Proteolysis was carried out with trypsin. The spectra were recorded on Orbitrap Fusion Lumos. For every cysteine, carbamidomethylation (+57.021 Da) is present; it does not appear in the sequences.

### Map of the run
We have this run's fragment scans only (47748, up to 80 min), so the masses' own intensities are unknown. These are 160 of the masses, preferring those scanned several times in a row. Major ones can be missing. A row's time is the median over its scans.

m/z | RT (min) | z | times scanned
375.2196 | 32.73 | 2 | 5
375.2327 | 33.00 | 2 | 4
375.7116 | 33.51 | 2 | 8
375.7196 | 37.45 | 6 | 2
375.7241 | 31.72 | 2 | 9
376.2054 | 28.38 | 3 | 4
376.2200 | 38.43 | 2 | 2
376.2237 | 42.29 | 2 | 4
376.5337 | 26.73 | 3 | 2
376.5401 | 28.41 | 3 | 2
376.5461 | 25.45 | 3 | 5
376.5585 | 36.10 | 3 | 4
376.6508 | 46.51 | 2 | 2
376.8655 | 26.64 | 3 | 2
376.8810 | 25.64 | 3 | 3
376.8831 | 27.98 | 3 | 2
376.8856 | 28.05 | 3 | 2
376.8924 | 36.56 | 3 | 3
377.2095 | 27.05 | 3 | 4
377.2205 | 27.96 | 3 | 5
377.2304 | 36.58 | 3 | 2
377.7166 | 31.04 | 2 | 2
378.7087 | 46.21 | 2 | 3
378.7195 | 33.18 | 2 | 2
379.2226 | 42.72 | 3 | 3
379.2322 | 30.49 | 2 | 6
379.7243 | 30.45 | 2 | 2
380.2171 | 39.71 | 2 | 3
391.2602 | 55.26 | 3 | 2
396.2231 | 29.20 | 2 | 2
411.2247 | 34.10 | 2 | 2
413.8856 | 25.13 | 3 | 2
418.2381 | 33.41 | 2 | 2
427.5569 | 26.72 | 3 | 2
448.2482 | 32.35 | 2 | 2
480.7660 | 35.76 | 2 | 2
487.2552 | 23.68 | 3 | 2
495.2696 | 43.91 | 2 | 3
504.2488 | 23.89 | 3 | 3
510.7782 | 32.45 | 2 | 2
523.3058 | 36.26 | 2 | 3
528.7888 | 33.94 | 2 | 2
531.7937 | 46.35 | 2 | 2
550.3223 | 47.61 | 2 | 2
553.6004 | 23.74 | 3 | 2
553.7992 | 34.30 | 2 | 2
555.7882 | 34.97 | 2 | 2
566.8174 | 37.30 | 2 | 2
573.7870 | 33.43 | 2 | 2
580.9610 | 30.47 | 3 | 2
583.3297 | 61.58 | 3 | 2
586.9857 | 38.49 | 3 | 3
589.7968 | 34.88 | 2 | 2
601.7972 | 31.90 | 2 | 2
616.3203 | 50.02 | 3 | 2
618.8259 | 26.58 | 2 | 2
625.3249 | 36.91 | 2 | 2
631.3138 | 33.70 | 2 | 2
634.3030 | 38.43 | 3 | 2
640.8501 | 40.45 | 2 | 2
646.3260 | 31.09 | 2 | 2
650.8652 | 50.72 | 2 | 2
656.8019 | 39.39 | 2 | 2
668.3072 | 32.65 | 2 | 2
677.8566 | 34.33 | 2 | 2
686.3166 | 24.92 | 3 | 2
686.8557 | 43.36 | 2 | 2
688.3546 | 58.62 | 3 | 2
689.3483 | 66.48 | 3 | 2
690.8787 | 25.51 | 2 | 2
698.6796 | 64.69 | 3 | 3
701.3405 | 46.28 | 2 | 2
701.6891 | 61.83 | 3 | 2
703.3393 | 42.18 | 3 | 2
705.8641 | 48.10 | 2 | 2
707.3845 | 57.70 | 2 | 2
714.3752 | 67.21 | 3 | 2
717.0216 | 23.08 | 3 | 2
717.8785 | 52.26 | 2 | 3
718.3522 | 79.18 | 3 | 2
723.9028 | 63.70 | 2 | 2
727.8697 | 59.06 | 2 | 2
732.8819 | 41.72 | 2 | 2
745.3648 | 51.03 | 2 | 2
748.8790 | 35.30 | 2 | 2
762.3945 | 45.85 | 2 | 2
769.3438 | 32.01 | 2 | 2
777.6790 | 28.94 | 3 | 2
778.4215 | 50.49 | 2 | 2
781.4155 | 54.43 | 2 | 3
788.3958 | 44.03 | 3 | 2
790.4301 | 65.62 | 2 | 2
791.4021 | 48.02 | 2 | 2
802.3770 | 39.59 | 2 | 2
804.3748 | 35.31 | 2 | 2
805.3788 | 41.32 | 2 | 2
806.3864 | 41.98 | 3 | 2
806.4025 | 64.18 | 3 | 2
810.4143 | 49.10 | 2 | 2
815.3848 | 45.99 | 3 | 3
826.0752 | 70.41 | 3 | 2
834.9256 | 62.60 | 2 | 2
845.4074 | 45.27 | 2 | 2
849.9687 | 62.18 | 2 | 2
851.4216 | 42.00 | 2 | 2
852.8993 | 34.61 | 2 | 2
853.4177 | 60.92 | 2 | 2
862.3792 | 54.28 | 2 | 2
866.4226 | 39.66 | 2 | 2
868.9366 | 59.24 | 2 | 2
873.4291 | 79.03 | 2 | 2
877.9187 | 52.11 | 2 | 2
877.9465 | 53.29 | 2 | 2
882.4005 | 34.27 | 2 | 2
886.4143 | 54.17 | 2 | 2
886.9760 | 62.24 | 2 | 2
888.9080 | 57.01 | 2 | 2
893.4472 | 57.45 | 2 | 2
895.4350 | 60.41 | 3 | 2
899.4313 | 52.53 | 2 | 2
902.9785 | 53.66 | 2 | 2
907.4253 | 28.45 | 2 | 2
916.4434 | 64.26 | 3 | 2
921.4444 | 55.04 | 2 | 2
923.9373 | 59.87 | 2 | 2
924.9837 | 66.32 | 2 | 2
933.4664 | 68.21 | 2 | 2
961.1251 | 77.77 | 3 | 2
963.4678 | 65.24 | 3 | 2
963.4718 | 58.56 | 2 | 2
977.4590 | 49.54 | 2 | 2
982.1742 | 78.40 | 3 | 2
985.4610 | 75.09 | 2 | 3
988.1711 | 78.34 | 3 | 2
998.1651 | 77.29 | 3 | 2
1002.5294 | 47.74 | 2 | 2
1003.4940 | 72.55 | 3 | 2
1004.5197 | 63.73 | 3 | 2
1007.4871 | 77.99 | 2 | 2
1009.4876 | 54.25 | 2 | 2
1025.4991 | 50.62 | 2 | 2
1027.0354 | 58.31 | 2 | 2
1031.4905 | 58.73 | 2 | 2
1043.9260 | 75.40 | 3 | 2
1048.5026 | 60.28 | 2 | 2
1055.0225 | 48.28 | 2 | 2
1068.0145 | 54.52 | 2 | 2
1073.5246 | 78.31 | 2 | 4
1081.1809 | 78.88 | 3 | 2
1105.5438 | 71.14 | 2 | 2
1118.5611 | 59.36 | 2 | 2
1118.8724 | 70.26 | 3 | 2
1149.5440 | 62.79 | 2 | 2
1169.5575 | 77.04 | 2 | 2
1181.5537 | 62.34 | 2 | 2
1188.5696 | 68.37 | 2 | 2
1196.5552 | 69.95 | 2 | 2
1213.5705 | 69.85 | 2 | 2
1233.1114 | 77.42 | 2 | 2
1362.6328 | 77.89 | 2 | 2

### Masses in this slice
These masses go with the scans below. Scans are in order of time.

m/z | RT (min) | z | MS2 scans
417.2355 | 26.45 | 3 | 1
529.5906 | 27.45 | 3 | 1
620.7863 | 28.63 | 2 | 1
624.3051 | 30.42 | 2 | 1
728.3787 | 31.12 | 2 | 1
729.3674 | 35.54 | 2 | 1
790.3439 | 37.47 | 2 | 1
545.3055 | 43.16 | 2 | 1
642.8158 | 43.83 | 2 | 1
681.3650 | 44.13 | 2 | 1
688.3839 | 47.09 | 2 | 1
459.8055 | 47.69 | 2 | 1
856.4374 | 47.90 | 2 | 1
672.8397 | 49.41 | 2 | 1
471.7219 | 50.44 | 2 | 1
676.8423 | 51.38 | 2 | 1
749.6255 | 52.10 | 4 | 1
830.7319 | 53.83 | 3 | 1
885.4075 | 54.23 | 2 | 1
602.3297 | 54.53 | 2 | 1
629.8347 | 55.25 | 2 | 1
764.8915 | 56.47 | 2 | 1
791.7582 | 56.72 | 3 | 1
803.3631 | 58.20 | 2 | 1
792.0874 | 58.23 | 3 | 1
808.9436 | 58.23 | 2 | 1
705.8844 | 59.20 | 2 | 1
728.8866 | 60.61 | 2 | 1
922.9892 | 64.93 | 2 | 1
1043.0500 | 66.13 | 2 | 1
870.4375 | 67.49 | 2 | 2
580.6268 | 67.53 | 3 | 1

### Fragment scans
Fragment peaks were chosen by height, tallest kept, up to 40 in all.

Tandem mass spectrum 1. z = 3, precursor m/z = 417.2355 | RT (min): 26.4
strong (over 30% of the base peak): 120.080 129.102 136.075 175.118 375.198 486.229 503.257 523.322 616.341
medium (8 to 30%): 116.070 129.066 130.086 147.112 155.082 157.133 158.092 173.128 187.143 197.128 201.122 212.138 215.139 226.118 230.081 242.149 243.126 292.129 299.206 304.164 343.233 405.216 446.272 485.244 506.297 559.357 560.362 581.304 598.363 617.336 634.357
Top hit: KTLYQLQAER, secure
Ions assigned:
136.075 Y immonium
158.092 y1-NH3
175.118 y1
187.143 int. TL-CO
197.128 int. TL-H2O
212.138 b2-H2O
215.139 int. TL
242.149 int. QL
243.126 y4-H2O 2+
292.129 int. YQ
304.164 y2
343.233 b3
375.198 y3
405.216 int. LYQ
485.244 y4-H2O
486.229 y4-NH3
503.257 y4
506.297 b4
616.341 y5
634.357 b5

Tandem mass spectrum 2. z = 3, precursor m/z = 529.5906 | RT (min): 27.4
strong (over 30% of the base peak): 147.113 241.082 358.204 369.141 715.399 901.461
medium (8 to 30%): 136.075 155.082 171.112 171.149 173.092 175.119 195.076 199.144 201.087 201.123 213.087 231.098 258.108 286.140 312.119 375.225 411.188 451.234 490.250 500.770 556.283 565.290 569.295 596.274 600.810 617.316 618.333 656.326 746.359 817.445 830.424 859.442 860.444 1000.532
Top hit: EEQAEVADPKDLDK, secure
Ions assigned:
147.113 y1
171.112 int. VA
173.092 int. AE-CO
201.087 int. AE
213.087 int. DP
231.098 a2
241.082 b2-H2O
258.108 int. EQ
286.140 int. VAD
358.204 y6 2+
369.141 b3-H2O
375.225 y3
451.234 y8 2+
490.250 y4
500.770 y9 2+
556.283 y10-H2O 2+
565.290 y10 2+
569.295 int. PKDLD
600.810 y11 2+
656.326 y12-NH3 2+
715.399 y6
830.424 y7
901.461 y8
1000.532 y9

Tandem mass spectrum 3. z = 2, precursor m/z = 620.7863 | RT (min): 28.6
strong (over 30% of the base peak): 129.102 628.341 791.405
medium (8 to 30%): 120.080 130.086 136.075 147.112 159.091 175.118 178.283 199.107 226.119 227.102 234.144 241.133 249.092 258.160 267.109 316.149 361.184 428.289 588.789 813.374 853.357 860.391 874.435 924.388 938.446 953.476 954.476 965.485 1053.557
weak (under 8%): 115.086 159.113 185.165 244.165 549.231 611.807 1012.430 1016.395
Top hit: GGSTM[Oxidation]YPGIADR, probable
Ions assigned:
136.075 Y immonium
175.118 y1
361.184 y3
549.231 b6-CH4SO
588.789 prec-CH4SO 2+
628.341 y6
791.405 y7
938.446 y8

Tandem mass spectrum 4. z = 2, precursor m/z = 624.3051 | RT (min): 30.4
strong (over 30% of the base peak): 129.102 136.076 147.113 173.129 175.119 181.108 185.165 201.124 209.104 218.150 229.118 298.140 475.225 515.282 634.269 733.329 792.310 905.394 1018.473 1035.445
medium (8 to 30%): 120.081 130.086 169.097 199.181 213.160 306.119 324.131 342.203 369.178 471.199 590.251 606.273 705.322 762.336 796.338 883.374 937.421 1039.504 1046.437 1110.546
Top hit: HAN[Deamidated]FYVPAEAK, secure
Ions assigned:
120.081 F immonium
129.102 y1-H2O
130.086 y1-NH3
136.076 Y immonium
147.113 y1
169.097 int. PA
181.108 a2
201.124 y2-NH3
209.104 b2
218.150 y2
298.140 int. PAE
306.119 b3-H2O
324.131 b3
369.178 int. PAEA
471.199 b4
515.282 y5
634.269 b5
733.329 b6
1039.504 y9
1110.546 y10

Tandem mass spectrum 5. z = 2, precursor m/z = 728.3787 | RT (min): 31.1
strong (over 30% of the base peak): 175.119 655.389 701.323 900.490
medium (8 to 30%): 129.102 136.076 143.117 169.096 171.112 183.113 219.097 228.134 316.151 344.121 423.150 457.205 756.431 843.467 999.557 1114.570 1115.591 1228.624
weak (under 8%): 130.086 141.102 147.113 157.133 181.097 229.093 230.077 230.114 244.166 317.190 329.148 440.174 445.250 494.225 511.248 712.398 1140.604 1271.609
Top hit: LNNDVGSTPIQAAR, probable
Ions assigned:
175.119 y1
228.134 b2
229.093 int. NN
230.077 int. ND
317.190 y3
344.121 int. NND
440.174 b4-NH3
445.250 y4
457.205 b4
655.389 y6
756.431 y7
843.467 y8
900.490 y9
999.557 y10
1114.570 y11
1228.624 y12

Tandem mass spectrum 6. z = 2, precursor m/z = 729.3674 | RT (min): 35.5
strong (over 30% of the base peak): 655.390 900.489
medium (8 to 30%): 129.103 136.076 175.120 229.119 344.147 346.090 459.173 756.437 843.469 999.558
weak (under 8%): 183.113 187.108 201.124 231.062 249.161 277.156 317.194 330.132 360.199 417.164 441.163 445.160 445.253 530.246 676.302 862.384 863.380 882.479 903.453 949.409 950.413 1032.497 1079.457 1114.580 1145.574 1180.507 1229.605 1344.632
Against scan 5, the neutral mass is about 1.98 Da heavier. Shared peaks include scan 5's y3, y4, y6, y7, y8, y9, y10 and y11. Shifted by that mass: that scan's b4 to 459.173.
Top hit: LN[Deamidated]N[Deamidated]DVGSTPIQAAR, secure
Ions assigned:
175.120 y1
201.124 a2
229.119 b2
231.062 int. N[Deamidated]N[Deamidated]
317.194 y3
330.132 int. N[Deamidated]DV
344.147 b3
346.090 int. N[Deamidated]N[Deamidated]D
441.163 b4-H2O
445.160 int. N[Deamidated]N[Deamidated]DV
445.253 y4
459.173 b4
655.390 y6
756.437 y7
843.469 y8
882.479 y9-H2O
900.489 y9
999.558 y10
1114.580 y11
1229.605 y12
1344.632 y13

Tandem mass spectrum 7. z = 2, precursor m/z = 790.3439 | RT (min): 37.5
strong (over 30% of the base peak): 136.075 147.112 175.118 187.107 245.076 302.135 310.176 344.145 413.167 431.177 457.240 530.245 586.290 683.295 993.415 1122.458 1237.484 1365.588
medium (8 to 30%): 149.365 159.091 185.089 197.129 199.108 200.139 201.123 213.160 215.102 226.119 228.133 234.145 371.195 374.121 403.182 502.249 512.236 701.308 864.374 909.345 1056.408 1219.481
Top hit: DVKDEEYN[Deamidated]EFYK, secure
Ions assigned:
136.075 Y immonium
147.112 y1
187.107 a2
215.102 b2
245.076 int. DE
310.176 y2
374.121 int. DEE
431.177 b7-H2O 2+
457.240 y3
586.290 y4
683.295 y10 2+
701.308 y5
864.374 y6
993.415 y7
1122.458 y8
1219.481 y9-H2O
1237.484 y9
1365.588 y10

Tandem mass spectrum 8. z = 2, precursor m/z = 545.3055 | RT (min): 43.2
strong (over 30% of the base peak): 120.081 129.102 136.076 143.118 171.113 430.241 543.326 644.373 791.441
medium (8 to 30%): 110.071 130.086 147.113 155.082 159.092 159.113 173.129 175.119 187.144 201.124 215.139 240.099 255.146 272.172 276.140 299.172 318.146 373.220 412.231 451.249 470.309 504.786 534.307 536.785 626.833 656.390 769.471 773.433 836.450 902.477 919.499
Top hit: GLQFTLGTPR, secure
Ions assigned:
120.081 F immonium
143.118 a2
171.113 b2
175.119 y1
187.144 int. TL-CO
215.139 int. TL
255.146 y2-NH3
272.172 y2
299.172 b3
373.220 y3
412.231 y4-H2O
430.241 y4
451.249 y8-H2O 2+
543.326 y5
644.373 y6
773.433 y7-H2O
791.441 y7
902.477 y8-NH3
919.499 y8

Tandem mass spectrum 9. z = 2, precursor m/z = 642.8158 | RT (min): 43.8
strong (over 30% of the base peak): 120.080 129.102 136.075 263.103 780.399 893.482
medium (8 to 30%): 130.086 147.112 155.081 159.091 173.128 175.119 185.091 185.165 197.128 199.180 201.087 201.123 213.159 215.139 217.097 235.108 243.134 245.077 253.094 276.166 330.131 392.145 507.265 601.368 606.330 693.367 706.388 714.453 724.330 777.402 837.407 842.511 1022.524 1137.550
Top hit: FDEISSVNFAR, secure
Ions assigned:
120.080 F immonium
173.128 int. IS-CO
175.119 y1
201.123 int. IS
215.139 int. EI-CO
235.108 a2
243.134 int. EI
245.077 int. DE
263.103 b2
392.145 b3
507.265 y4
606.330 y5
693.367 y6
780.399 y7
893.482 y8
1022.524 y9
1137.550 y10

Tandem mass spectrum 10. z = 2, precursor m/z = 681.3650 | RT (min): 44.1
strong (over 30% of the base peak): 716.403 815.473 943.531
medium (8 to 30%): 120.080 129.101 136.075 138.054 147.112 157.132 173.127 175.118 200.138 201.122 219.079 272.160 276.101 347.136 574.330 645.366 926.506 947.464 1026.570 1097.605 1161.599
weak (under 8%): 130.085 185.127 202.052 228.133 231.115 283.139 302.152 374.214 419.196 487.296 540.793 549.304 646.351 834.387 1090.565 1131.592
Top hit: SIAM[Oxidation]QVAASLAQR, secure
Ions assigned:
157.132 int. IA-CO
173.127 a2
175.118 y1
185.127 int. IA
200.138 int. QV-CO
201.122 b2
219.079 int. AM[Oxidation]
228.133 int. QV
272.160 b3
276.101 int. M[Oxidation]Q
347.136 int. AM[Oxidation]Q
374.214 y3
419.196 b4
487.296 y4
574.330 y5
645.366 y6
716.403 y7
815.473 y8
926.506 y9-NH3
943.531 y9
1026.570 y10-CH4SO
1090.565 y10
1097.605 y11-CH4SO
1161.599 y11

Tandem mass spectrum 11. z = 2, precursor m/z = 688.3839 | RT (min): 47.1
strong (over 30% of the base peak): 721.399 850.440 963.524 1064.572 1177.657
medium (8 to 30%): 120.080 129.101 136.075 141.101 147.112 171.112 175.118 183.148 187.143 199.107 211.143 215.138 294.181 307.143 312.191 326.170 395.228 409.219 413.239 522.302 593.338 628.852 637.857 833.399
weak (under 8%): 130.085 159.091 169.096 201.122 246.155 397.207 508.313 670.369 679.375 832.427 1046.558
Top hit: unassigned

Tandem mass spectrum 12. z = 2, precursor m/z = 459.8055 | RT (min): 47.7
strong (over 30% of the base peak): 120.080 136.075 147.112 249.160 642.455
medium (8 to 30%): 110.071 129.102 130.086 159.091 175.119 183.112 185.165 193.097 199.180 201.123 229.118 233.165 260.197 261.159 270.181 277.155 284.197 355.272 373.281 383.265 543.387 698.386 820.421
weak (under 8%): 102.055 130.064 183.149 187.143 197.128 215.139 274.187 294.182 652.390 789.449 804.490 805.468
Top hit: YIVGLIIK, favoured
Ions assigned:
129.102 y1-H2O
130.086 y1-NH3
136.075 Y immonium
147.112 y1
249.160 a2
260.197 y2
270.181 int. IVG
277.155 b2
284.197 int. GLI
355.272 y3-H2O
373.281 y3
383.265 int. IVGL
543.387 y5
642.455 y6

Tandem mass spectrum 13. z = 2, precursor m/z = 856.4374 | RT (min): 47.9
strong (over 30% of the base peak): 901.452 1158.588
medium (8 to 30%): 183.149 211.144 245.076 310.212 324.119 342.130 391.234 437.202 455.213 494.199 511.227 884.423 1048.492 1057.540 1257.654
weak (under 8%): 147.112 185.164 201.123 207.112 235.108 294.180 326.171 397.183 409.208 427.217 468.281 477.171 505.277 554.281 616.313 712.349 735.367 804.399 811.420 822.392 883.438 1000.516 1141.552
Top hit: EDPLVTGVPGNQNPFK, secure
Ions assigned:
147.112 y1
183.149 int. PL-CO
201.123 int. VT
211.144 int. PL
245.076 b2
294.180 y2
310.212 int. PLV
324.119 b3-H2O
326.171 int. DPL
342.130 b3
391.234 y3
397.183 int. PGNQ
427.217 a4
437.202 b4-H2O
455.213 b4
468.281 int. PLVTG
505.277 y4
511.227 int. PGNQN
554.281 b5
616.313 y5-NH3
712.349 b7
804.399 y7
811.420 b8
884.423 y8-NH3
901.452 y8
1000.516 y9
1057.540 y10
1141.552 y11-NH3
1158.588 y11
1257.654 y12

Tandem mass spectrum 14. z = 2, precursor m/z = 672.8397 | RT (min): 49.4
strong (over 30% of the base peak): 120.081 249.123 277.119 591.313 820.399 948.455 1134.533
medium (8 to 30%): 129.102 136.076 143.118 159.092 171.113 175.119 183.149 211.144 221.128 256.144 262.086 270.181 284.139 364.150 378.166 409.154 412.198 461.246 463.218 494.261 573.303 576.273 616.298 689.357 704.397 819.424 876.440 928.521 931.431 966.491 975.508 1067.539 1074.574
Top hit: LPWQMIDSAAGR, secure
Ions assigned:
159.092 W immonium
175.119 y1
183.149 a2
211.144 b2
412.198 int. PWQ
461.246 y5
576.273 y6
616.298 y11 2+
689.357 y7
820.399 y8
931.431 y9-NH3
948.455 y9
1134.533 y10

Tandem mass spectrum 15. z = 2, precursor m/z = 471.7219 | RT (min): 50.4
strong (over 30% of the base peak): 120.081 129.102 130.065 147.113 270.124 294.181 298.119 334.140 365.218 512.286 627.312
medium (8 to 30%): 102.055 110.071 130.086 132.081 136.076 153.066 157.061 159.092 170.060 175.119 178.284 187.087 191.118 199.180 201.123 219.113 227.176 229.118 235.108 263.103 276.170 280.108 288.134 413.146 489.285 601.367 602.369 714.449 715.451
Top hit: EWDFAFK, secure
Ions assigned:
102.055 a1
120.081 F immonium
129.102 y1-H2O
130.086 y1-NH3
147.113 y1
159.092 W immonium
191.118 int. FA-CO
219.113 int. FA
235.108 int. DF-CO
263.103 int. DF
276.170 y2-H2O
288.134 a2
294.181 y2
298.119 b2-H2O
334.140 int. DFA
365.218 y3
413.146 b3-H2O
512.286 y4
627.312 y5

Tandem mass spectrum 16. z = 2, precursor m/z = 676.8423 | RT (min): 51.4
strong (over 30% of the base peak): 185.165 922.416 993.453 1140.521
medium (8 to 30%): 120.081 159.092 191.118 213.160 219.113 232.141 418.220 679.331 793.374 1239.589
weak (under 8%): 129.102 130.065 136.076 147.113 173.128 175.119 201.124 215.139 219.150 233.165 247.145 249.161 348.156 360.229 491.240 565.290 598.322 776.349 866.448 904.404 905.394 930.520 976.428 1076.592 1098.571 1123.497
Top hit: IVFAENNFWGR, secure
Ions assigned:
120.081 F immonium
159.092 W immonium
175.119 y1
185.165 a2
191.118 int. FA-CO
213.160 b2
219.113 int. FA
219.150 int. VF-CO
232.141 y2
247.145 int. VF
348.156 int. FAE
360.229 b3
418.220 y3
565.290 y4
679.331 y5
776.349 y6-NH3
793.374 y6
904.404 y7-H2O
905.394 y7-NH3
922.416 y7
976.428 y8-NH3
993.453 y8
1123.497 y9-NH3
1140.521 y9
1239.589 y10

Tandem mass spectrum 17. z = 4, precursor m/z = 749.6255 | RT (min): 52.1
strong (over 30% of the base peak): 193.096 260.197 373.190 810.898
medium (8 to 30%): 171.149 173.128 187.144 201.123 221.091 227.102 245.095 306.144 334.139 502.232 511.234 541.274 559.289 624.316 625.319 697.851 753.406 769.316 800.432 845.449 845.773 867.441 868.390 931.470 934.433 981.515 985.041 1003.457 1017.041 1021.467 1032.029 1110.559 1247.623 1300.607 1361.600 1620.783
Top hit: unassigned

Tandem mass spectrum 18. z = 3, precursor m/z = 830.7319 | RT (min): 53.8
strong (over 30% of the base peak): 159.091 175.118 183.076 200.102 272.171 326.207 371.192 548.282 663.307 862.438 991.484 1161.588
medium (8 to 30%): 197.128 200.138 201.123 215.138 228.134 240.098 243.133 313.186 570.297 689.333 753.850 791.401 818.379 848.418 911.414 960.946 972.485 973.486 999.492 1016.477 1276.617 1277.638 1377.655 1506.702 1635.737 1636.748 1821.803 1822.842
Top hit: unassigned

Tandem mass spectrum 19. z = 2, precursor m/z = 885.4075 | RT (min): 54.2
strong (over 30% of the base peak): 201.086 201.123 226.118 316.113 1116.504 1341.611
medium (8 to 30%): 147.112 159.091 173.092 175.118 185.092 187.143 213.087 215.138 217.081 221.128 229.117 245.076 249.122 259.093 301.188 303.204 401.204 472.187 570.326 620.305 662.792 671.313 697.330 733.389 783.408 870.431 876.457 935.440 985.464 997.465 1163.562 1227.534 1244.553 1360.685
Top hit: AEDIPQMDSGFFEGVK, secure
Ions assigned:
147.112 y1
173.092 a2
201.086 b2
201.123 int. DI-CO
217.081 int. ED-CO
226.118 int. PQ
229.117 int. DI
245.076 int. ED
303.204 y3
316.113 b3
472.187 int. PQMD
662.792 y12-NH3 2+
671.313 y12 2+
783.408 y7
870.431 y8
985.464 y9
1116.504 y10
1227.534 y11-NH3
1244.553 y11
1341.611 y12

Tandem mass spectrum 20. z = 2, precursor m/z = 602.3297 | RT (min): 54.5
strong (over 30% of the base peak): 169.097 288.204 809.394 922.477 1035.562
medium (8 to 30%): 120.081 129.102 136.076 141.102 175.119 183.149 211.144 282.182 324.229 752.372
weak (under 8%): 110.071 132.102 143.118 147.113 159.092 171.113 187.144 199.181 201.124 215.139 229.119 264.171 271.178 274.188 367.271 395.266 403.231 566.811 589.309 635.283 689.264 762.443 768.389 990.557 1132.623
Top hit: APILGYWDIR, secure
Ions assigned:
136.076 Y immonium
141.102 a2
143.118 int. LG-CO
159.092 W immonium
169.097 b2
171.113 int. LG
175.119 y1
183.149 int. PI-CO
201.124 int. DI-CO
211.144 int. PI
229.119 int. DI
264.171 b3-H2O
271.178 y2-NH3
282.182 b3
288.204 y2
324.229 int. PIL
367.271 a4
395.266 b4
403.231 y3
566.811 y9 2+
589.309 y4
752.372 y5
809.394 y6
922.477 y7
1035.562 y8
1132.623 y9

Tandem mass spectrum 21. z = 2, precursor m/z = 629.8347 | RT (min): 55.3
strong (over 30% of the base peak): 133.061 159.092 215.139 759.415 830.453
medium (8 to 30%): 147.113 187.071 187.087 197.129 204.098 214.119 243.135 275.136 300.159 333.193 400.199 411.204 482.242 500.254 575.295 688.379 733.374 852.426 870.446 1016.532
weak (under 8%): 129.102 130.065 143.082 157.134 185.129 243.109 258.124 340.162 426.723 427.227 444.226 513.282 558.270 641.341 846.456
Top hit: ELWAALNQWK, secure
Ions assigned:
129.102 y1-H2O
143.082 int. AA
147.113 y1
157.134 int. AL-CO
159.092 W immonium
185.129 int. AL
215.139 a2
243.109 int. NQ
243.135 b2
258.124 int. WA
333.193 y2
411.204 b3-H2O
427.227 int. ALNQ
444.226 y3-NH3
482.242 b4-H2O
500.254 b4
558.270 y4-NH3
575.295 y4
688.379 y5
759.415 y6
830.453 y7
1016.532 y8

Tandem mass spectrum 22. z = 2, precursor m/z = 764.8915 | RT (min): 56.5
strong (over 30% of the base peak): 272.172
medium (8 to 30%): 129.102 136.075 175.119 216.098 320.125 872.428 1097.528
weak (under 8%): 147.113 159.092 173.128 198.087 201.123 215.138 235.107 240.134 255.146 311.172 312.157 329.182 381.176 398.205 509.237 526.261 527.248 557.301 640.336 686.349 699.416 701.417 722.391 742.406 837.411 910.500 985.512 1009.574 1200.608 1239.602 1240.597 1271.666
Top hit: QSLSQIWEAVDPR, secure
Ions assigned:
159.092 W immonium
173.128 int. SL-CO
175.119 y1
198.087 b2-H2O
201.123 int. SL
216.098 b2
255.146 y2-NH3
272.172 y2
311.172 b3-H2O
312.157 b3-NH3
329.182 b3
398.205 b4-H2O
526.261 b5-H2O
527.248 b5-NH3
557.301 y5
640.336 b6-NH3
686.349 y6
872.428 y7
985.512 y8
1200.608 y10
1239.602 b11-H2O
1240.597 b11-NH3

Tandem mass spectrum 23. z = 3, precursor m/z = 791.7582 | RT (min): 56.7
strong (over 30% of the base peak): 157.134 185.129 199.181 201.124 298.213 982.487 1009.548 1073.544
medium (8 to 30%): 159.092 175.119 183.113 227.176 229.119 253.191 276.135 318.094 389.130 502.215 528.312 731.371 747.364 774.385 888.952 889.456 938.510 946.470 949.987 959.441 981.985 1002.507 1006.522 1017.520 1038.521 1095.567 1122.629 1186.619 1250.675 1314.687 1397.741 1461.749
Top hit: ALLLADSDLYKPSNGMRPNVAK, probable
Ions assigned:
157.134 a2
185.129 b2
199.181 int. LL-CO
201.124 y2-NH3
227.176 int. LL
229.119 int. DL
298.213 b3
318.094 int. DSD
389.130 int. ADSD
528.312 y5
731.371 y13 2+
888.952 y16 2+
889.456 y16 2+ M+1
946.470 y17 2+
981.985 y18 2+
982.487 y18 2+ M+1
1038.521 y19 2+
1073.544 y10
1186.619 b11-NH3
1461.749 y13

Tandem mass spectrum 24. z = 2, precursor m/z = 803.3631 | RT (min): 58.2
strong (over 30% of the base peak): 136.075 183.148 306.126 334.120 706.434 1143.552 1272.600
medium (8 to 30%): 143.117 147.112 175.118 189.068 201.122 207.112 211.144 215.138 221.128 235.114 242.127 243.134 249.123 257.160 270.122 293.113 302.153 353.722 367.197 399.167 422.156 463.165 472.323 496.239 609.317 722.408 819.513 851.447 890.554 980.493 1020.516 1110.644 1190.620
Top hit: M[Oxidation]WEYEELLEGYK, secure
Ions assigned:
136.075 Y immonium
147.112 y1
215.138 int. EL-CO
243.134 int. EL
270.122 b2-CH4SO
293.113 int. EY
306.126 a2
334.120 b2
367.197 y3
399.167 b3-CH4SO
422.156 int. EYE
463.165 b3
496.239 y4
609.317 y5
722.408 y6
851.447 y7
980.493 y8
1143.552 y9
1272.600 y10

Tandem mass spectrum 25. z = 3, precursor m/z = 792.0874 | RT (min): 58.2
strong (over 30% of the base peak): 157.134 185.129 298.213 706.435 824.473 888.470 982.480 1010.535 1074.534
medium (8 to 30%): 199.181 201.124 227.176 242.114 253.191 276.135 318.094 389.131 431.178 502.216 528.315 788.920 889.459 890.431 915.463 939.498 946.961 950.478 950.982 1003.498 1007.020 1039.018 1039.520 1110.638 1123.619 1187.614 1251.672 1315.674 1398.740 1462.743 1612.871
Against scan 23, this peptide measures about 0.99 Da heavier. The peaks in common include scan 23's b2, b3 and y5. Moved by the same mass, divided by the ion's charge: scan 23's y10 to 1074.534, y13 to 1462.743, y17 2+ to 946.961, y18 2+ to 982.480, y19 2+ to 1039.018.
Top hit: ALLLADSDLYKPSN[Deamidated]GMRPNVAK, favoured
Ions assigned:
157.134 a2
185.129 b2
199.181 int. LL-CO
201.124 y2-NH3
227.176 int. LL
298.213 b3
318.094 int. DSD
389.131 int. ADSD
431.178 int. DSDL
528.315 y5
915.463 b17-NH3 2+
946.961 y17 2+
982.480 y18 2+
1039.018 y19 2+
1039.520 y19 2+ M+1
1074.534 y10
1462.743 y13

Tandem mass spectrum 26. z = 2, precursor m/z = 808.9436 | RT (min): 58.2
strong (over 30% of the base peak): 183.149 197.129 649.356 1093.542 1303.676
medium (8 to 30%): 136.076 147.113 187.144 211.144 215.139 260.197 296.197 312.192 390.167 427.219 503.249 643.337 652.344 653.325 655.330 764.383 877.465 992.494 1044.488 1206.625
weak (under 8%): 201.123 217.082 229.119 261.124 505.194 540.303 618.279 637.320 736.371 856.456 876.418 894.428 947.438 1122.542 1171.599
Top hit: unknown

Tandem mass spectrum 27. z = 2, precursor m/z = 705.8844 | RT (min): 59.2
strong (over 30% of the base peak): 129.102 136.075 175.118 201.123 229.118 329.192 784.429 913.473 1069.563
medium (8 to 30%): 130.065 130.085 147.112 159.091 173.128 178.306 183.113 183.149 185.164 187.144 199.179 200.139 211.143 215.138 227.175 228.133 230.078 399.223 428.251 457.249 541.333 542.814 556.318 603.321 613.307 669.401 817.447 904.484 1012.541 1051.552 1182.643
Top hit: DLLGVEN[Deamidated]LVQPGR, secure
Ions assigned:
175.118 y1
199.179 int. LL-CO
200.139 int. VQ-CO
201.123 a2
227.175 int. LL
228.133 int. VQ
229.118 b2
329.192 y3
399.223 b4
457.249 y4
556.318 y5
669.401 y6
784.429 y7
913.473 y8
1012.541 y9
1051.552 y10-H2O
1069.563 y10
1182.643 y11

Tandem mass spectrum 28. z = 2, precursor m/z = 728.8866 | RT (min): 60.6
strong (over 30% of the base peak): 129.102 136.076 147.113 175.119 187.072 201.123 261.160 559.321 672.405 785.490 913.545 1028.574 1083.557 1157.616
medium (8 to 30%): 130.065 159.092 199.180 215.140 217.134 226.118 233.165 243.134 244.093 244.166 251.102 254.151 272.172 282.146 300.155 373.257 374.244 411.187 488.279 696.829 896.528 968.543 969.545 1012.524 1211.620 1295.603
Top hit: EGLEDQLLADVVR, secure
Ions assigned:
175.119 y1
187.072 b2
215.140 int. LE-CO
243.134 int. LE
244.093 int. DQ
282.146 b3-H2O
300.155 b3
373.257 y3
411.187 b4-H2O
488.279 y4
559.321 y5
672.405 y6
785.490 y7
896.528 y8-NH3
913.545 y8
1028.574 y9
1157.616 y10

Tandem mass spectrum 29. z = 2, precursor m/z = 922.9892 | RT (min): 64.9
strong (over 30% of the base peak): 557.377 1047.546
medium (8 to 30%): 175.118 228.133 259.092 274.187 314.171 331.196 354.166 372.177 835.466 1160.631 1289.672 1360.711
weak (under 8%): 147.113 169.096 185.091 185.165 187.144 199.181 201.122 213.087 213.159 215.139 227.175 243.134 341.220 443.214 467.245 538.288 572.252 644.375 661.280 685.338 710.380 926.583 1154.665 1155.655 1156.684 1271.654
Top hit: EELLAEIPN[Deamidated]YDGLIVR, secure
Ions assigned:
175.118 y1
185.091 int. PN[Deamidated]-CO
185.165 int. IV-CO
199.181 int. LL-CO
213.087 int. PN[Deamidated]
213.159 int. IV
215.139 int. EL-CO
227.175 int. LL
243.134 int. EL
259.092 b2
274.187 y2
314.171 int. LAE
354.166 b3-H2O
372.177 b3
467.245 b4-H2O
538.288 b5-H2O
557.377 y5
661.280 int. PN[Deamidated]YDGL
685.338 b6
835.466 y7
1047.546 y9
1160.631 y10
1271.654 y11-H2O
1289.672 y11
1360.711 y12

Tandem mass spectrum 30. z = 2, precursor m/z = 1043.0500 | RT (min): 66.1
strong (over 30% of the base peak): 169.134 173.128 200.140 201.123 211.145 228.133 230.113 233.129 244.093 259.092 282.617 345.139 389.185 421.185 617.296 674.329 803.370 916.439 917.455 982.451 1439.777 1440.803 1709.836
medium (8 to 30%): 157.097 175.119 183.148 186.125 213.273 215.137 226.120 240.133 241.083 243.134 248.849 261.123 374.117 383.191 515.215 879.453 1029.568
Top hit: TQDITSPITVLLEGPVGCGK, probable
Ions assigned:
186.125 y2-H2O
230.113 b2
345.139 b3
383.191 int. EGPV
421.185 y4
617.296 y6
674.329 y7
803.370 y8
916.439 y9
1439.777 y14

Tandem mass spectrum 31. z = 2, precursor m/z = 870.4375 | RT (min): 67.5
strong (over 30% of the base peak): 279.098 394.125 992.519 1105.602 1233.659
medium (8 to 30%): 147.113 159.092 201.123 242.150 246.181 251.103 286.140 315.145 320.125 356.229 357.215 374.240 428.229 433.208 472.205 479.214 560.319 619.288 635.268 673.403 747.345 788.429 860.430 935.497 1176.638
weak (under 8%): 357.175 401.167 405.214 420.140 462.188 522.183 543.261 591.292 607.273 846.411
Top hit: YDDIGAIGFDLWQVK, secure
Ions assigned:
147.113 y1
159.092 W immonium
242.150 int. IGA
246.181 y2
251.103 a2
279.098 b2
286.140 int. DIG
315.145 int. WQ
320.125 int. GFD
356.229 y3-H2O
357.175 int. DIGA
357.215 y3-NH3
374.240 y3
394.125 b3
401.167 int. DDIG
428.229 int. LWQ
433.208 int. IGFD
560.319 y4
607.273 a6
635.268 b6
673.403 y5
788.429 y6
935.497 y7
992.519 y8
1105.602 y9
1176.638 y10
1233.659 y11

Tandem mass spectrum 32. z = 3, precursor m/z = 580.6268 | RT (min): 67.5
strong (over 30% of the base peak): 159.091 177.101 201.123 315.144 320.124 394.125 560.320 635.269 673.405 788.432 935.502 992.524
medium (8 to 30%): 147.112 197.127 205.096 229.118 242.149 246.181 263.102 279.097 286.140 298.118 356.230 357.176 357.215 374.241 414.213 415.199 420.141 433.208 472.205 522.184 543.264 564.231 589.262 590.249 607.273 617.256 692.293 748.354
The same neutral mass as scan 31, in a different charge state and at about the same time. Recurring here: scan 31's y1, y2, y3, y4, y5, y6, y7 and y8.
Top hit: YDDIGAIGFDLWQVK, secure
Ions assigned:
147.112 y1
159.091 W immonium
177.101 int. GF-CO
201.123 int. DI-CO
205.096 int. GF
229.118 int. DI
242.149 int. IGA
246.181 y2
263.102 int. FD
279.097 b2
286.140 int. DIG
315.144 int. WQ
320.124 int. GFD
356.230 y3-H2O
357.176 int. DIGA
357.215 y3-NH3
374.241 y3
394.125 b3
414.213 int. WQV
415.199 int. DLW
433.208 int. IGFD
560.320 y4
564.231 b5
607.273 a6
617.256 b6-H2O
635.269 b6
673.405 y5
748.354 b7
788.432 y6
935.502 y7
992.524 y8

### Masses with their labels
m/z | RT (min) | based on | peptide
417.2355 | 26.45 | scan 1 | KTLYQLQAER
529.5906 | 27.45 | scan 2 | EEQAEVADPKDLDK
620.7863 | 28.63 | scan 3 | GGSTM[Oxidation]YPGIADR
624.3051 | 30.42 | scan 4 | HAN[Deamidated]FYVPAEAK
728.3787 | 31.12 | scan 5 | LNNDVGSTPIQAAR
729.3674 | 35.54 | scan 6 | LN[Deamidated]N[Deamidated]DVGSTPIQAAR
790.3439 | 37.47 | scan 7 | DVKDEEYN[Deamidated]EFYK
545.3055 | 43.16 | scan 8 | GLQFTLGTPR
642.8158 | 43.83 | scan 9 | FDEISSVNFAR
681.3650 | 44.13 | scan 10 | SIAM[Oxidation]QVAASLAQR
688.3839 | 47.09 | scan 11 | unknown
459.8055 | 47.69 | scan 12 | YIVGLIIK (uncertain)
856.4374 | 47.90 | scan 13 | EDPLVTGVPGNQNPFK
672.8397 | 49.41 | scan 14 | LPWQMIDSAAGR
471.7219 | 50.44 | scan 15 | EWDFAFK
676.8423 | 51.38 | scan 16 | IVFAENNFWGR
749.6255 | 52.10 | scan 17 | unknown
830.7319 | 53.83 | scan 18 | unknown
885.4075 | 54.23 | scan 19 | AEDIPQMDSGFFEGVK
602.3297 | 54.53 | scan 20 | APILGYWDIR
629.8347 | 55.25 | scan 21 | ELWAALNQWK
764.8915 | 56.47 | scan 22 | QSLSQIWEAVDPR
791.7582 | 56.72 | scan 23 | ALLLADSDLYKPSNGMRPNVAK
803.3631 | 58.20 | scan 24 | M[Oxidation]WEYEELLEGYK
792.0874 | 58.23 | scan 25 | ALLLADSDLYKPSN[Deamidated]GMRPNVAK (uncertain)
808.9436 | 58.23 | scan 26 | unknown
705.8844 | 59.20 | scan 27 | DLLGVEN[Deamidated]LVQPGR
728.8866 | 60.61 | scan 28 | EGLEDQLLADVVR
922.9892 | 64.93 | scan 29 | EELLAEIPN[Deamidated]YDGLIVR
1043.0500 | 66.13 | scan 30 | TQDITSPITVLLEGPVGCGK
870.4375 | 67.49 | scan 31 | YDDIGAIGFDLWQVK
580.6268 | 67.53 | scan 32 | YDDIGAIGFDLWQVK